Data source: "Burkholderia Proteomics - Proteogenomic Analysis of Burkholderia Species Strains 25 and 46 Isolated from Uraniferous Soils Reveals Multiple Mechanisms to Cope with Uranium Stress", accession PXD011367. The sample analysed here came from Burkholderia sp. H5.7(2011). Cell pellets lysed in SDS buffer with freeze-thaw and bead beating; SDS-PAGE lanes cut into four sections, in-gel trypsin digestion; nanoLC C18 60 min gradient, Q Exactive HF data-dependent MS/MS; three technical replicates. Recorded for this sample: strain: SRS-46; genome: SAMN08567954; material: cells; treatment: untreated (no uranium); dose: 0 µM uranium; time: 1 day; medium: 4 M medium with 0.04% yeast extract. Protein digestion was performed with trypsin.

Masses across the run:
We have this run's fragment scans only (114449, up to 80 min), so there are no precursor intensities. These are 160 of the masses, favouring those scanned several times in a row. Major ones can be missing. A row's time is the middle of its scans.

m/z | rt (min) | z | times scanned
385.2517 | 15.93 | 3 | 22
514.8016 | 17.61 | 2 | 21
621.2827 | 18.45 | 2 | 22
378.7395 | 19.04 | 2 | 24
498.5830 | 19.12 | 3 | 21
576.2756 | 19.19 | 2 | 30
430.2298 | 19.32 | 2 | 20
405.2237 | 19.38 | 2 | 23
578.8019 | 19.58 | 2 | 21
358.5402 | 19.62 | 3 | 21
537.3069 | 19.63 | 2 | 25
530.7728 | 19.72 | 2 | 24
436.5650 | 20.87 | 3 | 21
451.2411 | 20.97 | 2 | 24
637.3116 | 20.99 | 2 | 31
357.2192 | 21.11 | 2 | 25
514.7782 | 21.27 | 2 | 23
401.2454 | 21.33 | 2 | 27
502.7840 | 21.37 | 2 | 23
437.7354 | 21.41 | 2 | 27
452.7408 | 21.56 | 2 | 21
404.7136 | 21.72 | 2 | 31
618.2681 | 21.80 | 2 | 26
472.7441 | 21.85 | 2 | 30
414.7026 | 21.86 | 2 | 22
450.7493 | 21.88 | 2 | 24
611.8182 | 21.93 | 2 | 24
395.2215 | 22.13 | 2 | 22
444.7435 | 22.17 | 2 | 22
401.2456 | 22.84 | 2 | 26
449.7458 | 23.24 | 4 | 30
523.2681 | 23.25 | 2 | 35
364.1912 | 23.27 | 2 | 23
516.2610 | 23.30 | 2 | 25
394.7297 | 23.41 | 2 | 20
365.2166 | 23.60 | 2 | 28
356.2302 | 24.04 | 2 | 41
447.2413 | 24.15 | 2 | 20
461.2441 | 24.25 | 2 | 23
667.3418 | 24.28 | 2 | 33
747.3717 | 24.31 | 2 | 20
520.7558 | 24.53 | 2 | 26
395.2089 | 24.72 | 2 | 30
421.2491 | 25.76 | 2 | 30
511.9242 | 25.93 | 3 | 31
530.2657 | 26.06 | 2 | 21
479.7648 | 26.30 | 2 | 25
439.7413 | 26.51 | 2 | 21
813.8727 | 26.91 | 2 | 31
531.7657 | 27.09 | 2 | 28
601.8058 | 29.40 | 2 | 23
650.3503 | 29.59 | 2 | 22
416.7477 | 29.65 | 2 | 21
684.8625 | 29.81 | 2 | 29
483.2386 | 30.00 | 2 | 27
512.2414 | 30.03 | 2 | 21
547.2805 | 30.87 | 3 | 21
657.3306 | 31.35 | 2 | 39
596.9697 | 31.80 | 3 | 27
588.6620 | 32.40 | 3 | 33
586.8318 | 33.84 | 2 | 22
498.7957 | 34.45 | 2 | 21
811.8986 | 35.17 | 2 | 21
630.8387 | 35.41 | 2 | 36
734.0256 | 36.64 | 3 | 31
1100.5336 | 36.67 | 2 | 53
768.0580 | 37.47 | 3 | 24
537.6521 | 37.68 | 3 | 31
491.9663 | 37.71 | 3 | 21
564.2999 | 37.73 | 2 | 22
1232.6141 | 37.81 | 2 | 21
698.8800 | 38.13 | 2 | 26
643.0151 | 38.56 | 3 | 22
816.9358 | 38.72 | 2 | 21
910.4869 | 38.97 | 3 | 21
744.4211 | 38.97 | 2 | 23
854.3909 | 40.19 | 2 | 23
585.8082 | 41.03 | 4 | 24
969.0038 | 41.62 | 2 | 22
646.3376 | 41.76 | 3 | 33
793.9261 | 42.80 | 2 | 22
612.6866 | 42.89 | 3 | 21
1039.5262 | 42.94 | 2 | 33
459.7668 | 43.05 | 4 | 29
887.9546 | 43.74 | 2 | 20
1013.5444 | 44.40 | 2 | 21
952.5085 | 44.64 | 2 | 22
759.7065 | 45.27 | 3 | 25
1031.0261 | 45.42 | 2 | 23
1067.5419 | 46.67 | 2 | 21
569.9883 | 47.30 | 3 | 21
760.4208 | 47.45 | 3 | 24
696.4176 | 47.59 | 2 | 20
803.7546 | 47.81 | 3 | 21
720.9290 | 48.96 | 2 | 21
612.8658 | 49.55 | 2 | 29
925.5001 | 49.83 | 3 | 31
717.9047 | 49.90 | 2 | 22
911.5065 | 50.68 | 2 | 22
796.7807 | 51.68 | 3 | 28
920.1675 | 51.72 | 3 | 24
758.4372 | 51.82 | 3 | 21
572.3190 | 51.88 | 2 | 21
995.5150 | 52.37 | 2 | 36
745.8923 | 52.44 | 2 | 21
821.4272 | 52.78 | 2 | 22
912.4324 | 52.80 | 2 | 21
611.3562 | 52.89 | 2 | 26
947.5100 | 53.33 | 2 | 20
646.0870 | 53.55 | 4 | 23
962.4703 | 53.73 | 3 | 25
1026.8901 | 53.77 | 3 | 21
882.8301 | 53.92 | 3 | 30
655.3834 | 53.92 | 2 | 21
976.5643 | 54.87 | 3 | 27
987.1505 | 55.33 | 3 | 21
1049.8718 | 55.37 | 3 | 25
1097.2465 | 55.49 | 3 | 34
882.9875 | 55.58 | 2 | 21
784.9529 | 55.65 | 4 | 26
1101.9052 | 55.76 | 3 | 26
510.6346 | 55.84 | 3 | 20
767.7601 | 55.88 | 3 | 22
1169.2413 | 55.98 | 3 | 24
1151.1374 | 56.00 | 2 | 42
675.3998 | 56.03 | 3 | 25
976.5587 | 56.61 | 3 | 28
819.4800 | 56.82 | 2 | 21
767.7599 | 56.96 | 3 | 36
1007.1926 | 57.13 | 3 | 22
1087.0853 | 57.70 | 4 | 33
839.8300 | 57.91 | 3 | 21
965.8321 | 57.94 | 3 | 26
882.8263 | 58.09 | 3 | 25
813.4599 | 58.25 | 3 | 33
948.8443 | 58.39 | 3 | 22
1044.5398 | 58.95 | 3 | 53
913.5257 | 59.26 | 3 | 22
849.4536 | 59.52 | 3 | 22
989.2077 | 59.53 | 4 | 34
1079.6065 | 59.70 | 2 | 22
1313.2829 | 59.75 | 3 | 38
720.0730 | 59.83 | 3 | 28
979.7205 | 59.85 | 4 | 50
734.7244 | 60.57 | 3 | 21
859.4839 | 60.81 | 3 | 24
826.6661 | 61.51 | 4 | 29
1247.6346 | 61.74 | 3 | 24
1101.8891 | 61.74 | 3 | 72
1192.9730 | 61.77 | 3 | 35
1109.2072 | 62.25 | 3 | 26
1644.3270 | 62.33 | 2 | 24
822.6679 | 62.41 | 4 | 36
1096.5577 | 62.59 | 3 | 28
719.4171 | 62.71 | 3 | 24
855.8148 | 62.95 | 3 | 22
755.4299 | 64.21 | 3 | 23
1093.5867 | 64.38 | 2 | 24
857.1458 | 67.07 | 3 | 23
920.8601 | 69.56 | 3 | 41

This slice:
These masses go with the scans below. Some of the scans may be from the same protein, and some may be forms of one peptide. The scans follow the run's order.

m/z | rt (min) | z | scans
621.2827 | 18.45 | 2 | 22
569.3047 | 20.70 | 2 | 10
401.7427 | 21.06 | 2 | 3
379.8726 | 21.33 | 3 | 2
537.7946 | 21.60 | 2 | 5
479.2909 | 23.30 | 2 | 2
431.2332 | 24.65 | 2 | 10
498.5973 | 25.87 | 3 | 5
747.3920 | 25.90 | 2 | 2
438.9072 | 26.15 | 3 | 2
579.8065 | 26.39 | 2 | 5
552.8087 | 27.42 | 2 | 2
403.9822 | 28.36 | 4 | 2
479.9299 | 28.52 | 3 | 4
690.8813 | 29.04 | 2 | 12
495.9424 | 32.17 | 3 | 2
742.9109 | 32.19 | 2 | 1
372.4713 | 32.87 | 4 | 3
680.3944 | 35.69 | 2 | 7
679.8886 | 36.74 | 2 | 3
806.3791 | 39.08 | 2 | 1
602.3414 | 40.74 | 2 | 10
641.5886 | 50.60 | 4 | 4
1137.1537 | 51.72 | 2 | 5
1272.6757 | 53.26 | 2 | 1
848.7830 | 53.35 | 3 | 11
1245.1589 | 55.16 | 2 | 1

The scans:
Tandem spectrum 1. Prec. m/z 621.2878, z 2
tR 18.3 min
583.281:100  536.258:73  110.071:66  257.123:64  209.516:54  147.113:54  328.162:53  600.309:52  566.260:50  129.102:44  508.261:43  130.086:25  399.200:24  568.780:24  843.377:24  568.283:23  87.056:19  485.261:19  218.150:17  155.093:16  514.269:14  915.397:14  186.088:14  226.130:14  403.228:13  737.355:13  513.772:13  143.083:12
Marked peaks: none made
Candidate sequences: unknown

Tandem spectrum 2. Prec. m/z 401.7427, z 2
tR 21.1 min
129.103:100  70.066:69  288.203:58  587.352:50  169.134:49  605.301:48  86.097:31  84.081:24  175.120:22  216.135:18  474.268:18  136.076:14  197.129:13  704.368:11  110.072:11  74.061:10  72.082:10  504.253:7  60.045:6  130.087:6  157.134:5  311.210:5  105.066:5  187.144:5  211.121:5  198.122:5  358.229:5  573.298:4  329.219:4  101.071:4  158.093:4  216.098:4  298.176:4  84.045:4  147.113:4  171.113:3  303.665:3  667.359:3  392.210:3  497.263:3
Marked peaks: none made
Candidate sequences: unknown

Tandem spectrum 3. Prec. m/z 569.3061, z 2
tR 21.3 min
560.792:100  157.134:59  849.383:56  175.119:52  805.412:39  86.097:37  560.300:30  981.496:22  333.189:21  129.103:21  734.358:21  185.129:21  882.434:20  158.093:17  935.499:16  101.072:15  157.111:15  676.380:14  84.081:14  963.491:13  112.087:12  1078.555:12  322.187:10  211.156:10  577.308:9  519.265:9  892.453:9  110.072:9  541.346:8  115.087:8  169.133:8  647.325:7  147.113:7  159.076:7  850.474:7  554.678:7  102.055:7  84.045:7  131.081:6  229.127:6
Marked peaks:
84.045	imm E-H2O
102.055	imm E
112.087	imm R-NH3
131.081	internal-SA-CO
157.111	y1-H2O
158.093	y1-NH3
159.076	internal-SA
175.119	y1
229.127	y2-NH3
333.189	y3
560.300	precursor-H2O(2+)
560.792	precursor-NH3(2+)
577.308	b5
676.380	b6
805.412	b7
882.434	y8
892.453	b8
935.499	a9
963.491	b9
981.496	y9
Candidate sequences:
1) RVSYAVESAR	0.99

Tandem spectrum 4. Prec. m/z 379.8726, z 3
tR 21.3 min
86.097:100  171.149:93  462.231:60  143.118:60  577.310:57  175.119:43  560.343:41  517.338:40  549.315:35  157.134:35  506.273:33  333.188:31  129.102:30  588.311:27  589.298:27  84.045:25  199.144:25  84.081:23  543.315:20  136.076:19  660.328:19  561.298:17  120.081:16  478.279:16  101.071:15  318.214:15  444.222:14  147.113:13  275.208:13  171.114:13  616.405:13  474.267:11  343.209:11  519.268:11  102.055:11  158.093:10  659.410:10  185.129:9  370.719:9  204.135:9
The same neutral mass as scan 3, in a different charge state and at about the same time. Shared peaks include scan 3's b5, y1 and y3.
Marked peaks:
84.045	imm E-H2O
102.055	imm E
136.076	imm Y
158.093	y1-NH3
175.119	y1
333.188	y3
343.209	b3
444.222	y4-H2O
462.231	y4
478.279	a4
506.273	b4
549.315	a5
561.298	y5
577.310	b5
Candidate sequences:
1) RVSYAVESAR	0.99

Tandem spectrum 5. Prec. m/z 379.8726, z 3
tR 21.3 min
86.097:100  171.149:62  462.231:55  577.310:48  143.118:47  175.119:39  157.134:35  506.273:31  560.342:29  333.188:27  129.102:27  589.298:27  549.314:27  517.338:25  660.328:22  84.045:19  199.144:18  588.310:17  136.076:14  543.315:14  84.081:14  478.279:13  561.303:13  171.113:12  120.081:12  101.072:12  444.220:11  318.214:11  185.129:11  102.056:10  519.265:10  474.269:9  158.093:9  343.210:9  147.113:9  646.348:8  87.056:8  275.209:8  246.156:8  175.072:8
Same precursor as scan 4 and at about the same time. The peaks in common include that scan's b3, b4, b5, y1, y3, y4 and y5.
Marked peaks:
84.045	imm E-H2O
102.056	imm E
120.081	b2-NH3(2+)
136.076	imm Y
158.093	y1-NH3
175.119	y1
246.156	y2
333.188	y3
343.210	b3
444.220	y4-H2O
462.231	y4
478.279	a4
506.273	b4
549.314	a5
561.303	y5
577.310	b5
Candidate sequences:
1) RVSYAVESAR	0.99

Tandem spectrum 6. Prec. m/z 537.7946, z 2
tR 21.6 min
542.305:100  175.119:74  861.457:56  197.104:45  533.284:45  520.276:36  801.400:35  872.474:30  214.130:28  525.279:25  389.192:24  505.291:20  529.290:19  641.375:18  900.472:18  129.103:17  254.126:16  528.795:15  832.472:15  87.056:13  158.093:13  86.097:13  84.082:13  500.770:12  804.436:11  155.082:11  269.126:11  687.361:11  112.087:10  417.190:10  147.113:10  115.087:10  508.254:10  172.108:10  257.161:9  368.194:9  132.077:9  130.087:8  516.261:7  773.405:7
Marked peaks:
87.056	imm N
112.087	imm R-NH3
155.082	internal-PG
158.093	y1-NH3
175.119	y1
197.104	b2-NH3
214.130	b2
254.126	b3-NH3
257.161	y2-NH3
269.126	internal-PGN
368.194	internal-VPGN
417.190	b4-NH3
500.770	y9-NH3(2+)
505.291	a5
516.261	b5-NH3
525.279	y5-NH3
528.795	precursor-H2O(2+)
533.284	b5
542.305	y5
641.375	y6
687.361	b7
773.405	a8
801.400	b8
804.436	y7
861.457	y8
872.474	a9
900.472	b9
Candidate sequences:
1) GRGYVPGNVR	0.99

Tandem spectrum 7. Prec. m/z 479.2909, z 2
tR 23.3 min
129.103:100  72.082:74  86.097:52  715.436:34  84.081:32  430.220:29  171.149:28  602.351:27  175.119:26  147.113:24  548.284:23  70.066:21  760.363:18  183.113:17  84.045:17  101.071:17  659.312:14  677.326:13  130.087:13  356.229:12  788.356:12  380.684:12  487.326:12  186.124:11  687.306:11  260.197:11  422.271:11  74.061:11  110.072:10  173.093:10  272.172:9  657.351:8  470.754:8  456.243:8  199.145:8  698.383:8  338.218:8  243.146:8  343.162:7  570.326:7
Marked peaks:
72.082	imm V
84.045	imm Q-NH3
84.081	imm K-NH3
86.097	imm L/I
101.071	imm Q
129.103	y1-H2O
130.087	y1-NH3
147.113	y1
243.146	b3
260.197	y2
338.218	b4-H2O
343.162	internal-DVQ
356.229	b4
422.271	y7(2+)
456.243	internal-LDVQ
487.326	y4
570.326	b6
602.351	y5
698.383	b7
715.436	y6
Candidate sequences:
1) GGKLDVQIK	0.99

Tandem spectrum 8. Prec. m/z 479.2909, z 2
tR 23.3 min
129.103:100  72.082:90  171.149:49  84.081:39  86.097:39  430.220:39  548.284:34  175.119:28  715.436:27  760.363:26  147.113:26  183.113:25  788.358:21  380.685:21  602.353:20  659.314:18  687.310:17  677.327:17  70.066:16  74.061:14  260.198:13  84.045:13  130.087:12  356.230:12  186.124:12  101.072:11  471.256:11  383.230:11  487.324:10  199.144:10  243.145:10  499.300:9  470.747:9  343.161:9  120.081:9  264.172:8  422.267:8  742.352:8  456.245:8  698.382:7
Same precursor as scan 7 and at about the same time. Shared peaks include that scan's b4, b7, y1, y2, y4, y5, y6 and y7(2+).
Marked peaks:
72.082	imm V
84.045	imm Q-NH3
84.081	imm K-NH3
86.097	imm L/I
101.072	imm Q
129.103	y1-H2O
130.087	y1-NH3
147.113	y1
243.145	b3
260.198	y2
343.161	internal-DVQ
356.230	b4
422.267	y7(2+)
456.245	internal-LDVQ
471.256	b5
487.324	y4
602.353	y5
698.382	b7
715.436	y6
Candidate sequences:
1) GGKLDVQIK	0.99

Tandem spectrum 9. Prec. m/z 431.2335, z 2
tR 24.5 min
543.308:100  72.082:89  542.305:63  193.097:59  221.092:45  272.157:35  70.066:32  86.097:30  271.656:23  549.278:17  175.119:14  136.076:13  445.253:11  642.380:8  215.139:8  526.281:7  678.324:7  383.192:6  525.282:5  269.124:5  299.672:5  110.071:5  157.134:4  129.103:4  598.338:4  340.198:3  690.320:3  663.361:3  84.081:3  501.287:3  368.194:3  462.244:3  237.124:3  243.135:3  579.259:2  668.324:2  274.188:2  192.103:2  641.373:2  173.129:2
Compared with scan 6, this peptide measures about 213.12 Da lighter. The peaks in common include scan 6's y1, y5 and y6.
Marked peaks:
70.066	imm P
72.082	imm V
136.076	imm Y
175.119	y1
193.097	a2
221.092	b2
269.124	internal-PGN
271.656	y5(2+)
274.188	y2
368.194	internal-VPGN
445.253	y4
525.282	y5-NH3
542.305	y5
641.373	y6
Candidate sequences:
1) GYVPGNVR	0.99

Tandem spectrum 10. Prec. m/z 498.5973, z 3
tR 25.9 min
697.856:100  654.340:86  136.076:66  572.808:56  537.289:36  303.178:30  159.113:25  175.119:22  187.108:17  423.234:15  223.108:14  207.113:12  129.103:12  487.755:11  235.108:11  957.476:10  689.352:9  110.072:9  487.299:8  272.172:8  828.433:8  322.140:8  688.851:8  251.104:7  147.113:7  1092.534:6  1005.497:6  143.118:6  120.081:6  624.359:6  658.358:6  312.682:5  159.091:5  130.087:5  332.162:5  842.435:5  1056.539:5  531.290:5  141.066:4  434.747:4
Marked peaks:
136.076	imm Y
159.113	a2
175.119	y1
187.108	b2
207.113	internal-YA-CO
223.108	internal-SY-CO
235.108	internal-YA
251.104	internal-SY
303.178	y2
322.140	internal-SYA
332.162	b3-H2O
423.234	y7(2+)
487.755	y8(2+)
531.290	y4
537.289	y9(2+)
572.808	y10(2+)
654.340	y11(2+)
688.851	y12-H2O(2+)
689.352	y12-H2O(2+)+i
697.856	y12(2+)
828.433	y7-NH3
957.476	y8-NH3
1056.539	y9-NH3
Candidate sequences:
1) VSYAVESARVEQR	0.99

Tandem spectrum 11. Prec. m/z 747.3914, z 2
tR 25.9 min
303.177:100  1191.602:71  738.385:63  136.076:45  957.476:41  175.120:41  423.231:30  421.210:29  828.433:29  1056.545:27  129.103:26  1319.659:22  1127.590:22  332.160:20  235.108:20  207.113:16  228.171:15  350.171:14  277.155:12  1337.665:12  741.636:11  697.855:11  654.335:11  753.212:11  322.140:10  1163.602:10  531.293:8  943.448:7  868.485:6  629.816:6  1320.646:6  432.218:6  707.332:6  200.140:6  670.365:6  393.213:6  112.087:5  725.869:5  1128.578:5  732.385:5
Same neutral mass as scan 10, in a different charge state and at about the same time. Shared peaks include that scan's y1, y2, y4, y7(2+), y11(2+) and y12(2+).
Marked peaks:
112.087	imm R-NH3
136.076	imm Y
175.120	y1
207.113	internal-YA-CO
235.108	internal-YA
303.177	y2
322.140	internal-SYA
332.160	b3-H2O
350.171	b3
393.213	a4
421.210	b4
423.231	y7(2+)
432.218	y3
531.293	y4
654.335	y11(2+)
670.365	y5-NH3
697.855	y12(2+)
738.385	precursor-H2O(2+)
828.433	y7-NH3
957.476	y8-NH3
1056.545	y9-NH3
1127.590	y10-NH3
1163.602	a11
1191.602	b11
1319.659	b12
Candidate sequences:
1) VSYAVESARVEQR	0.99

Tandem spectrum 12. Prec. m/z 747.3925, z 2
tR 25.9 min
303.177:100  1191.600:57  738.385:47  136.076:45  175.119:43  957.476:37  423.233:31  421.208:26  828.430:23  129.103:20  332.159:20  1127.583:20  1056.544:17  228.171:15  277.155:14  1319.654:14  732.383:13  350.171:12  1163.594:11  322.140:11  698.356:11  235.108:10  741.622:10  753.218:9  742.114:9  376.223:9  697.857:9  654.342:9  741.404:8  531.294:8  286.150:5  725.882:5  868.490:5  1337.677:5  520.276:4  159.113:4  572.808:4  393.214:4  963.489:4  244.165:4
The same neutral mass as scan 10, in a different charge state and at about the same time. Shared peaks include that scan's y1, y2, y4, y7(2+), y10(2+), y11(2+) and y12(2+).
Marked peaks:
136.076	imm Y
159.113	a2
175.119	y1
235.108	internal-YA
286.150	y2-NH3
303.177	y2
322.140	internal-SYA
332.159	b3-H2O
350.171	b3
393.214	a4
421.208	b4
423.233	y7(2+)
520.276	b5
531.294	y4
572.808	y10(2+)
654.342	y11(2+)
697.857	y12(2+)
698.356	y12(2+)+i
738.385	precursor-H2O(2+)
741.404	y6-NH3
828.430	y7-NH3
957.476	y8-NH3
963.489	b9
1056.544	y9-NH3
1127.583	y10-NH3
1191.600	b11
1319.654	b12
Candidate sequences:
1) VSYAVESARVEQR	0.99

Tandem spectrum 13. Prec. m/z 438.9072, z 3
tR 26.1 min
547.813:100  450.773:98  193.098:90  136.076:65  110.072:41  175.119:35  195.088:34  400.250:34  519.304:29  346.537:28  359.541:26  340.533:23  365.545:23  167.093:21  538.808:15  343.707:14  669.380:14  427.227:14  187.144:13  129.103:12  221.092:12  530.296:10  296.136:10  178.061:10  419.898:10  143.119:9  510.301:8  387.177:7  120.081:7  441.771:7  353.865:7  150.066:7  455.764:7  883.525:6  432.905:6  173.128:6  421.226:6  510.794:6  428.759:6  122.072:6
Marked peaks:
110.072	imm H
136.076	imm Y
167.093	internal-GH-CO
175.119	y1
193.098	a2
195.088	internal-GH
221.092	b2
296.136	internal-GHT
343.707	y6(2+)
346.537	y9(3+)
365.545	y10(3+)
400.250	y7(2+)
419.898	y11(3+)
432.905	precursor-H2O(3+)
441.771	y8-H2O(2+)
450.773	y8(2+)
510.301	y9-H2O(2+)
510.794	y9-NH3(2+)
519.304	y9(2+)
538.808	y10-H2O(2+)
547.813	y10(2+)
669.380	y6-NH3
Candidate sequences:
1) GYGHTLGNALRR	0.99

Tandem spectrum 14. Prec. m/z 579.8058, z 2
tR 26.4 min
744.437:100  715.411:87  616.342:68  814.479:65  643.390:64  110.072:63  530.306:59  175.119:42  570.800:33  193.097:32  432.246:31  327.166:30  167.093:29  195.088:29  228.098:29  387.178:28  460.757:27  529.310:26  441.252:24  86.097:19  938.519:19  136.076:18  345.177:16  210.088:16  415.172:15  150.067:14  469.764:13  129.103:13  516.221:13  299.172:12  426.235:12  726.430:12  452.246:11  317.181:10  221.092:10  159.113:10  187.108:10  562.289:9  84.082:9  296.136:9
Compared with scan 13, the neutral mass is about 156.10 Da lighter. Recurring here: that scan's b2 and y1. Shifted by that mass, divided by the ion's charge: that scan's y9(2+) to 441.252 (y8(2+) here), y10(2+) to 469.764 (y9(2+) here).
Marked peaks:
86.097	imm L/I
110.072	imm H
136.076	imm Y
167.093	internal-GH-CO
175.119	y1
193.097	a2
195.088	internal-GH
221.092	b2
296.136	internal-GHT
299.172	internal-NAL
387.178	a4
415.172	b4
432.246	y8-H2O(2+)
441.252	y8(2+)
460.757	y9-H2O(2+)
469.764	y9(2+)
516.221	b5
530.306	y5
570.800	precursor-H2O(2+)
643.390	y6
726.430	y7-H2O
744.437	y7
938.519	y9
Candidate sequences:
1) GYGHTLGNALR	0.99

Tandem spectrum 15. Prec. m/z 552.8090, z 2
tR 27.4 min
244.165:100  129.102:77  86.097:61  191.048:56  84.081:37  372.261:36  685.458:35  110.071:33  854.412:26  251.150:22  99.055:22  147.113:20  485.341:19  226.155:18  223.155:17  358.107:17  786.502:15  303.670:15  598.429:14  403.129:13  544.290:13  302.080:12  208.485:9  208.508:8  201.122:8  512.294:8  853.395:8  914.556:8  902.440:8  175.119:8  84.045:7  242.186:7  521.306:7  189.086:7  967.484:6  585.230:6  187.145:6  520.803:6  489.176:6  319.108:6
Marked peaks:
84.045	imm Q-NH3
84.081	imm K-NH3
86.097	imm L/I
129.102	y1-H2O
147.113	y1
189.086	internal-TS
191.048	b1
201.122	internal-SL
226.155	y2-H2O
242.186	internal-LK
244.165	y2
302.080	b2-NH3
319.108	b2
372.261	y3
403.129	b3-NH3
485.341	y4
489.176	b4-H2O
544.290	precursor-NH3(2+)
598.429	y5
685.458	y6
786.502	y7
914.556	y8
Candidate sequences:
1) (carb)-M(ox)QTSLLKPK	0.90

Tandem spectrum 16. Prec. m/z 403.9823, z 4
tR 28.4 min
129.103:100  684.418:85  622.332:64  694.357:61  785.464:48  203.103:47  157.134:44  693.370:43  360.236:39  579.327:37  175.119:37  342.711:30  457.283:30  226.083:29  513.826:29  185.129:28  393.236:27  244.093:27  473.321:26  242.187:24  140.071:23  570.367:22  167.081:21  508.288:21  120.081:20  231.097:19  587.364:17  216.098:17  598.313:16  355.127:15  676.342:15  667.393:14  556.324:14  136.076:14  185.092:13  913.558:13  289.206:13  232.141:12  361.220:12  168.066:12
Marked peaks:
129.103	y1-H2O
203.103	a2
231.097	b2
342.711	y6(2+)
360.236	y3
393.236	y7(2+)
457.283	y8(2+)
473.321	y4
513.826	y9(2+)
570.367	y10(2+)
587.364	y5
667.393	y6-NH3
684.418	y6
785.464	y7
913.558	y8
Candidate sequences:
1) TENELLKTPNLGRK	0.99

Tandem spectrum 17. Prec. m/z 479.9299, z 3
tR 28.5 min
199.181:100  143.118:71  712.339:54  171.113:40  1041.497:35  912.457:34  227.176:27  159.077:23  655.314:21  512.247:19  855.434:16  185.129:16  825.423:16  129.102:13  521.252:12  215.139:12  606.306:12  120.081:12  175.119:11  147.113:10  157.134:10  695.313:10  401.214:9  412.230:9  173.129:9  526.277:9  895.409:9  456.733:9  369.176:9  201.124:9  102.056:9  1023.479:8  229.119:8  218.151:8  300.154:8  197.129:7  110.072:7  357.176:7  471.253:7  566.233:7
Marked peaks:
102.056	imm E
110.072	imm H
129.102	y1-H2O
143.118	internal-AV-CO
147.113	y1
157.134	internal-IA-CO
171.113	internal-AV
185.129	internal-IA
199.181	a2
201.124	y2-NH3
218.151	y2
227.176	b2
229.119	internal-VE
300.154	internal-AVE
412.230	y3
456.733	y8(2+)
512.247	y9-H2O(2+)
521.252	y9(2+)
526.277	y4
606.306	y11(2+)
655.314	y5
695.313	y6-NH3
712.339	y6
825.423	y7
912.457	y8
1023.479	y9-H2O
1041.497	y9
Candidate sequences:
1) IIAVESLGENH(cam)AK	0.75

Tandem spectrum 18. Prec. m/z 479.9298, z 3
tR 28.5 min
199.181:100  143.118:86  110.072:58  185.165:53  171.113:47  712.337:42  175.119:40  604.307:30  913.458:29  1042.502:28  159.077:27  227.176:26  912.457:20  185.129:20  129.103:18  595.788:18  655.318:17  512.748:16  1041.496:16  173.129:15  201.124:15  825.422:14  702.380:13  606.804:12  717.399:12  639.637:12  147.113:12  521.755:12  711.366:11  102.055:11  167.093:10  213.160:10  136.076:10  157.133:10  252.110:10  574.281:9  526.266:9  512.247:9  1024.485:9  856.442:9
Marked peaks:
102.055	imm E
110.072	imm H
129.103	y1-H2O
147.113	y1
199.181	a2
201.124	y2-NH3
227.176	b2
512.247	y9-H2O(2+)
655.318	y5
712.337	y6
825.422	y7
912.457	y8
1041.496	y9
Candidate sequences:
1) IIAVESLGENH(cam)AK	0.65
2) IIAVESLGE(cam)NHAK	0.05

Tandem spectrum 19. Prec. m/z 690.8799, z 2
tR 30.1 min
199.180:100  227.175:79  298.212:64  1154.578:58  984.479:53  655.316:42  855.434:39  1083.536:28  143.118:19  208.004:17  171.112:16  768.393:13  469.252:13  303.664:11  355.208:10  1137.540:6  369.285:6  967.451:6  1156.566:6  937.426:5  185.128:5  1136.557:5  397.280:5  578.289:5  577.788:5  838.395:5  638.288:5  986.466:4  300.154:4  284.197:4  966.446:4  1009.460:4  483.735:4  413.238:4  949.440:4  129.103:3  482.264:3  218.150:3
Marked peaks:
129.103	y1-H2O
143.118	internal-AV-CO
171.112	internal-AV
185.128	internal-IA
199.180	a2
218.150	y2
227.175	b2
284.197	internal-IAV
298.212	b3
300.154	internal-AVE
355.208	y3
369.285	a4
397.280	b4
413.238	internal-IAVE
469.252	y4
483.735	y9-H2O(2+)
577.788	y11(2+)
578.289	y11(2+)+i
638.288	y6-NH3
655.316	y6
768.393	y7
838.395	y8-NH3
855.434	y8
967.451	y9-NH3
984.479	y9
1083.536	y10
1136.557	y11-H2O
1137.540	y11-NH3
1154.578	y11
Candidate sequences:
1) IIAVESLGENHAK	0.99

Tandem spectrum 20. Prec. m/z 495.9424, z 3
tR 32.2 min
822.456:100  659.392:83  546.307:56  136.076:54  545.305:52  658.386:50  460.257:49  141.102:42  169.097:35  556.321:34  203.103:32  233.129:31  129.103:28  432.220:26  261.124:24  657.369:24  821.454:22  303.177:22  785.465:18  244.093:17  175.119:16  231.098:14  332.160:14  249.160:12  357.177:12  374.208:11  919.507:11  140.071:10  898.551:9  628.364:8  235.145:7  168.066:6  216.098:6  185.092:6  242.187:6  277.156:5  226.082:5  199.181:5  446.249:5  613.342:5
Marked peaks:
175.119	y1
203.103	a2
231.098	b2
556.321	y5
657.369	y6
785.465	y7
898.551	y8
Candidate sequences:
1) TENELLKTPNLGR selected as M+1	0.90
2) TEN(deam)ELLKTPNLGR	0.05

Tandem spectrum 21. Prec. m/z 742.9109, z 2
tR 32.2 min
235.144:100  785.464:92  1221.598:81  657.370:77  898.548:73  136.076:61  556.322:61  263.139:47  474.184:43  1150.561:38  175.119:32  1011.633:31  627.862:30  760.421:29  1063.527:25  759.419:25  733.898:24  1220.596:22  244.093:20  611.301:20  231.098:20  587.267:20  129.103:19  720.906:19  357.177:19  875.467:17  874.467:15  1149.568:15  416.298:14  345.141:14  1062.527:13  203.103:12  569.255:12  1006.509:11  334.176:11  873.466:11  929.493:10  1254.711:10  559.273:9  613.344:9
Against scan 16, this peptide measures about 128.09 Da lighter. The peaks in common include that scan's b2. Shifted by that mass: that scan's y6 to 556.322 (y5 here), y7 to 657.370 (y6 here), y8 to 785.464 (y7 here).
Marked peaks:
175.119	y1
203.103	a2
231.098	b2
244.093	internal-EN
345.141	b3
357.177	internal-NEL
474.184	b4
556.322	y5
559.273	a5
569.255	b5-H2O
587.267	b5
627.862	y11(2+)
657.370	y6
733.898	precursor-H2O(2+)
785.464	y7
898.548	y8
929.493	b8
1011.633	y9
1254.711	y11
Candidate sequences:
1) TENELLKTPNLGR	0.99
Probable co-eluting peptide: YVASGMNPMDLKR/2 at m/z 741.37, with b2 263.139, b3 334.176, y3 416.298, y6 759.419, y7 873.466

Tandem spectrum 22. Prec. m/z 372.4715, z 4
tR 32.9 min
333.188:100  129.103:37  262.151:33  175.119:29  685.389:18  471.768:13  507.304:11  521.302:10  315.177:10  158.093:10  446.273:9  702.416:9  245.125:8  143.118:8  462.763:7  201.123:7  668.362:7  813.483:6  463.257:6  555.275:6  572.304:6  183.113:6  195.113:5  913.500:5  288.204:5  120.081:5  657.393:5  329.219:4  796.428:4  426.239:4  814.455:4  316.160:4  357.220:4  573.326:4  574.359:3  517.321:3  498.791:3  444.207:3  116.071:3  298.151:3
Marked peaks:
158.093	y1-NH3
175.119	y1
183.113	internal-SL-H2O
201.123	internal-SL
245.125	y2-NH3
262.151	y2
315.177	y3-H2O
316.160	y3-NH3
329.219	b3
333.188	y3
426.239	b4-NH3
444.207	internal-SLNE
446.273	y4
462.763	b8-H2O(2+)
463.257	b8-NH3(2+)
471.768	b8(2+)
521.302	b9(2+)
555.275	b5-NH3
572.304	b5
657.393	a6
668.362	b6-NH3
685.389	b6
813.483	b7
Candidate sequences:
1) KSLNEIKEVLASR	0.99

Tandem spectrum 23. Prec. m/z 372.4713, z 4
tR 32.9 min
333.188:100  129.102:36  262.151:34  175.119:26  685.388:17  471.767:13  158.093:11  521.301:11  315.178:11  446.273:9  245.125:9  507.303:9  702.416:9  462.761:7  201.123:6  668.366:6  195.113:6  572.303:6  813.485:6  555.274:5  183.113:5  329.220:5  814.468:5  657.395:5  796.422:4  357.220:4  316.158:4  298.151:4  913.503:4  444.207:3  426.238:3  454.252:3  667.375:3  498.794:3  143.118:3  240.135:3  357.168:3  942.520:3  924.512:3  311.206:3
The same precursor as scan 22 and at about the same time. Recurring here: scan 22's b6, b7, b8(2+), b9(2+), y1, y2, y3 and y4.
Marked peaks:
158.093	y1-NH3
175.119	y1
183.113	internal-SL-H2O
201.123	internal-SL
245.125	y2-NH3
262.151	y2
311.206	b3-H2O
315.178	y3-H2O
316.158	y3-NH3
329.220	b3
333.188	y3
426.238	b4-NH3
444.207	internal-SLNE
446.273	y4
462.761	b8-H2O(2+)
471.767	b8(2+)
521.301	b9(2+)
555.274	b5-NH3
572.303	b5
657.395	a6
667.375	b6-H2O
668.366	b6-NH3
685.388	b6
813.485	b7
924.512	b8-H2O
942.520	b8
Candidate sequences:
1) KSLNEIKEVLASR	0.99

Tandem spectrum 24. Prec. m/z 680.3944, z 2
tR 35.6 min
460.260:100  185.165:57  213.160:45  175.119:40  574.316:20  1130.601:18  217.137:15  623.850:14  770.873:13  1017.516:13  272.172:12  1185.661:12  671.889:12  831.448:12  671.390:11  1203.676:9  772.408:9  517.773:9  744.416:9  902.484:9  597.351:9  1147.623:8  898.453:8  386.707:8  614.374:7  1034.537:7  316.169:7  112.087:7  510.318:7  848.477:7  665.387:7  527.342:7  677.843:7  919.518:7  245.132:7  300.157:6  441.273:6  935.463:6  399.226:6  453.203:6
Marked peaks:
112.087	imm R-NH3
175.119	y1
185.165	a2
213.160	b2
300.157	internal-LDA
399.226	internal-VLDA
441.273	b4
460.260	y8(2+)
510.318	y4-NH3
517.773	y9(2+)
527.342	y4
574.316	y10(2+)
597.351	y5-NH3
614.374	y5
623.850	y11(2+)
671.390	precursor-H2O(2+)
671.889	precursor-H2O(2+)+i
744.416	y6-NH3
831.448	y7-NH3
848.477	y7
902.484	y8-NH3
919.518	y8
1017.516	y9-NH3
1034.537	y9
1130.601	y10-NH3
1147.623	y10
1185.661	b11
Candidate sequences:
1) IVLDASFSPVRR	0.99

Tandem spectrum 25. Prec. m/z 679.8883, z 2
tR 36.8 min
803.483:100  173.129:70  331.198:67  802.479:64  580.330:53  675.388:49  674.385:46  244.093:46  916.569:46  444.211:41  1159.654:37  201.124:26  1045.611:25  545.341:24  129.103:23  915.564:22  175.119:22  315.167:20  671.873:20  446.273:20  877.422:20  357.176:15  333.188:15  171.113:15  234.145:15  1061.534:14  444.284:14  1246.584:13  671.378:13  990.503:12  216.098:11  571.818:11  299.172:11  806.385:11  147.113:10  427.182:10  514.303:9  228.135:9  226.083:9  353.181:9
Against scan 23, this peptide measures about 128.09 Da lighter. Shared peaks include scan 23's y1, y3 and y4. Moved by the same mass: scan 23's b3 to 201.124 (b2 here), b5 to 444.211 (b4 here).
Marked peaks:
173.129	a2
175.119	y1
201.124	b2
315.167	b3
333.188	y3
357.176	internal-LNE
427.182	b4-NH3
444.211	b4
446.273	y4
545.341	y5
671.378	precursor-NH3(2+)
674.385	y6
802.479	y7
915.564	y8
Candidate sequences:
1) SLNEIKEVLASR	0.99
Probable co-eluting peptide: QAVALANGMDLTR/2 at m/z 680.36, with b3 299.172, y7 806.385, y8 877.422, y9 990.503

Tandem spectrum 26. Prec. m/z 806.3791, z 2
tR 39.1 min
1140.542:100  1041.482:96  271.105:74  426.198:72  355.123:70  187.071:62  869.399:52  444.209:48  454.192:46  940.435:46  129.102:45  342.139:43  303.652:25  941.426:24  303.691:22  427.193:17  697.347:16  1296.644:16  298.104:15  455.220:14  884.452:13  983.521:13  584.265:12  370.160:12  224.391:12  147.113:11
Marked peaks:
187.071	b2
271.105	y2
298.104	b3-H2O
342.139	y3
355.123	b4-H2O
426.198	y8-H2O(2+)
454.192	b5-H2O
455.220	y4
584.265	y5
697.347	y6
869.399	y8
940.435	y9
1041.482	y10
1140.542	y11
1296.644	y13
Candidate sequences:
1) EGEGVVTAGDIELAHD	0.99

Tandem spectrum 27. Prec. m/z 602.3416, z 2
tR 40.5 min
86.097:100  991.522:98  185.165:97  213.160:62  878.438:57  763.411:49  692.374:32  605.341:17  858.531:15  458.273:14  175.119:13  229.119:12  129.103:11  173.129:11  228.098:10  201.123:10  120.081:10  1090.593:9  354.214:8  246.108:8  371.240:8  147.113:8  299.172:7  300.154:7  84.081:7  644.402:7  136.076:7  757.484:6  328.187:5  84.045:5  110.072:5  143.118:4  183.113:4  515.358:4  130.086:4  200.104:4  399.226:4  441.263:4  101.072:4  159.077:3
Relative to scan 24, this peptide measures about 156.11 Da lighter. Shared peaks include that scan's b2 and y1. Shifted by that mass: that scan's y4 to 371.240 (y3 here), y5 to 458.273 (y4 here), y7 to 692.374 (y6 here), y8 to 763.411 (y7 here), y9 to 878.438 (y8 here).
Marked peaks:
86.097	imm L/I
120.081	imm F
159.077	internal-AS
175.119	y1
185.165	a2
201.123	internal-LD-CO
213.160	b2
229.119	internal-LD
300.154	internal-LDA
328.187	internal-VLD
354.214	y3-NH3
371.240	y3
399.226	internal-VLDA
458.273	y4
605.341	y5
692.374	y6
763.411	y7
878.438	y8
991.522	y9
1090.593	y10
Candidate sequences:
1) IVLDASFSPVR	0.99

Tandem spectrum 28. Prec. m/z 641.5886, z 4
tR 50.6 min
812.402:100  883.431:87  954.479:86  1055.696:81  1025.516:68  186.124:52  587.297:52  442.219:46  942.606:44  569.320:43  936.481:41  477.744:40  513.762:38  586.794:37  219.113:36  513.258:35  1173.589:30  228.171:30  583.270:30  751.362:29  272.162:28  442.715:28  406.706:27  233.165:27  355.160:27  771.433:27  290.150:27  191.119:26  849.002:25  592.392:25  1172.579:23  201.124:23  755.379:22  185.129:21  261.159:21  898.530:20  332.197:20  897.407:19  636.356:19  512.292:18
Marked peaks: none made
Candidate sequences: not identified

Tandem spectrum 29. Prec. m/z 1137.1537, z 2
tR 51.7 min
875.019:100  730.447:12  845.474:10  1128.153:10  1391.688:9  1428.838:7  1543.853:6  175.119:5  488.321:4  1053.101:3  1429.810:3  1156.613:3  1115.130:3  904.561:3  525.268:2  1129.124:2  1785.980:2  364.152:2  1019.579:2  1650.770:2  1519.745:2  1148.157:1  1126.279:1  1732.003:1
Marked peaks:
175.119	y1
488.321	y4
525.268	b5
730.447	y6
845.474	y7
875.019	y15(2+)
1053.101	y18(2+)
1128.153	precursor-H2O(2+)
1156.613	y10
1543.853	b14
1732.003	y15-NH3
1785.980	b16
Candidate sequences:
1) APQIDPILLRPVDDLELTVR	0.90

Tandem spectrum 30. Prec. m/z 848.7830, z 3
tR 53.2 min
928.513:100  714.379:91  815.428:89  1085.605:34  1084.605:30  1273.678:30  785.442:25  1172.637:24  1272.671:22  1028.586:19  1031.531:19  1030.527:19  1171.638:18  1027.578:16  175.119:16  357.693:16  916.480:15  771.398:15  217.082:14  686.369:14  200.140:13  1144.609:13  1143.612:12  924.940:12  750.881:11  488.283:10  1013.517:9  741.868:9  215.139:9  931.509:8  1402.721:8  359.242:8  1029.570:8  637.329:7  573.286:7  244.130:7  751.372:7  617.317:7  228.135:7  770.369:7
Marked peaks:
175.119	y1
200.140	internal-NI-CO
215.139	internal-IT
217.082	b2
228.135	internal-NI
244.130	internal-DK
357.693	y6(2+)
359.242	y3
488.283	y4
573.286	b5
686.369	b6
714.379	y6
785.442	b7
815.428	y7
916.480	b8
928.513	y8
1027.578	y9
1028.586	y9+i
1030.527	b9
1031.531	b9+i
1084.605	y10
1085.605	y10+i
1143.612	b10
1144.609	b10+i
1171.638	y11
1172.637	y11+i
1272.671	b11
1273.678	b11+i
Candidate sequences:
1) TDLDKLVMNIETSGVITPEEAIR	0.99

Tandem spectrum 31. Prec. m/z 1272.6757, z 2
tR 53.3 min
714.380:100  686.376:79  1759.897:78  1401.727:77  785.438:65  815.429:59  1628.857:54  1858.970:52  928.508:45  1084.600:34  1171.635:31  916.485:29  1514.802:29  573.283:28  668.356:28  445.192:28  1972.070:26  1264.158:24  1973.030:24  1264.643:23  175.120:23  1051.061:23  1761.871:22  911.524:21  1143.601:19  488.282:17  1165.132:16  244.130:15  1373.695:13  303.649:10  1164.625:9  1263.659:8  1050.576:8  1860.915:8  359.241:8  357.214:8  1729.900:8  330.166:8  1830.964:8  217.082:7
Same neutral mass as scan 30, in a different charge state and at about the same time. Shared peaks include scan 30's y1, y3, y4, y6, y7, y8, y10 and y11.
Marked peaks:
175.120	y1
217.082	b2
244.130	internal-DK
330.166	b3
357.214	internal-LDK
359.241	y3
445.192	b4
488.282	y4
573.283	b5
668.356	b6-H2O
686.376	b6
714.380	y6
785.438	b7
815.429	y7
916.485	b8
928.508	y8
1050.576	y19(2+)
1084.600	y10
1143.601	b10
1164.625	y21(2+)
1165.132	y21(2+)+i
1171.635	y11
1263.659	precursor-H2O(2+)
1264.158	precursor-NH3(2+)
1373.695	b12
1401.727	y13
1514.802	y14
1628.857	y15
1729.900	b16
1759.897	y16
1830.964	b17
1858.970	y17
1972.070	y18
Candidate sequences:
1) TDLDKLVMNIETSGVITPEEAIR	0.99

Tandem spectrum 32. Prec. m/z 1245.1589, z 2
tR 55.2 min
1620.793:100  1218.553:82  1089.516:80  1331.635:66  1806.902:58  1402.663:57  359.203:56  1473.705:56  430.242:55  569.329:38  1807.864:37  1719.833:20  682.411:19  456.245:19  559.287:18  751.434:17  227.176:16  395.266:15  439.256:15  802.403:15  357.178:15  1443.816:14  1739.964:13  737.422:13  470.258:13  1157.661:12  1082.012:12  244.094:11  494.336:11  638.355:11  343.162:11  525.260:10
Marked peaks:
227.176	b2
244.094	internal-DQ
343.162	internal-VDQ
357.178	internal-DQL
359.203	y3
430.242	y4
456.245	internal-LVDQ
559.287	y5
569.329	b5
682.411	b6
751.434	b7-H2O
802.403	y8
1082.012	y21(2+)
1089.516	y11
1157.661	b11
1218.553	y12
1331.635	y13
1402.663	y14
1473.705	y15
1620.793	y16
1719.833	y17
1806.902	y18
Candidate sequences:
1) ILVDQLSVFAALEGTETAAEAPSR selected as M+1	0.99

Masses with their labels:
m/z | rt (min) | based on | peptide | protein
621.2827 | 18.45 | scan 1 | not assigned | -
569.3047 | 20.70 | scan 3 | RVSYAVESAR | rpoA
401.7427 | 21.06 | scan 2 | not assigned | -
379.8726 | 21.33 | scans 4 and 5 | RVSYAVESAR | rpoA
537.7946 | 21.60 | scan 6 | GRGYVPGNVR | rpoA
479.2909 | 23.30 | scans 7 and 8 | GGKLDVQIK | rpoA
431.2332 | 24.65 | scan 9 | GYVPGNVR | rpoA
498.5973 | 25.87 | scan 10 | VSYAVESARVEQR | rpoA
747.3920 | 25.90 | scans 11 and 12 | VSYAVESARVEQR | rpoA
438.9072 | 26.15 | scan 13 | GYGHTLGNALRR | rpoA
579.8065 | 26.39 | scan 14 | GYGHTLGNALR | rpoA
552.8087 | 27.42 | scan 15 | (carb)-M(ox)QTSLLKPK | rpoA
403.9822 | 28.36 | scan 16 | TENELLKTPNLGRK | rpoA
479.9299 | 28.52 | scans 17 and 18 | IIAVESLGENH(cam)AK (uncertain) | a variant or close relative of rpoA, if the peptide is right
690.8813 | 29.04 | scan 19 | IIAVESLGENHAK | a variant or close relative of rpoA
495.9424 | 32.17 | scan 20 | TENELLKTPNLGR selected as M+1 | rpoA
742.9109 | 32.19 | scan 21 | TENELLKTPNLGR | rpoA
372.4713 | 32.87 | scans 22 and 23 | KSLNEIKEVLASR | rpoA
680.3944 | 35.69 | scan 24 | IVLDASFSPVRR | rpoA
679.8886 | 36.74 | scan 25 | SLNEIKEVLASR | rpoA
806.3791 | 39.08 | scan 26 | EGEGVVTAGDIELAHD | rpoA
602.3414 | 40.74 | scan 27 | IVLDASFSPVR | rpoA
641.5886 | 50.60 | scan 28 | not assigned | -
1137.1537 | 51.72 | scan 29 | APQIDPILLRPVDDLELTVR | rpoA
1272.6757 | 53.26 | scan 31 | TDLDKLVMNIETSGVITPEEAIR | rpoA
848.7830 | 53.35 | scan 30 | TDLDKLVMNIETSGVITPEEAIR | rpoA
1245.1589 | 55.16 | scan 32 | ILVDQLSVFAALEGTETAAEAPSR selected as M+1 | rpoA

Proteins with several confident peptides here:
- Scans 3, 4, 5, 6, 7, 8, 9, 10, 11, 12, 13, 14, 15, 16, 19, 20, 21, 22, 23, 24, 25, 26, 27, 29, 30, 31 and 32: 19 peptides of DNA-directed RNA polymerase subunit alpha (rpoA, A0A081V0W0, Burkholderia cepacia) or of its close relatives. Scans 17 and 18 may belong here too.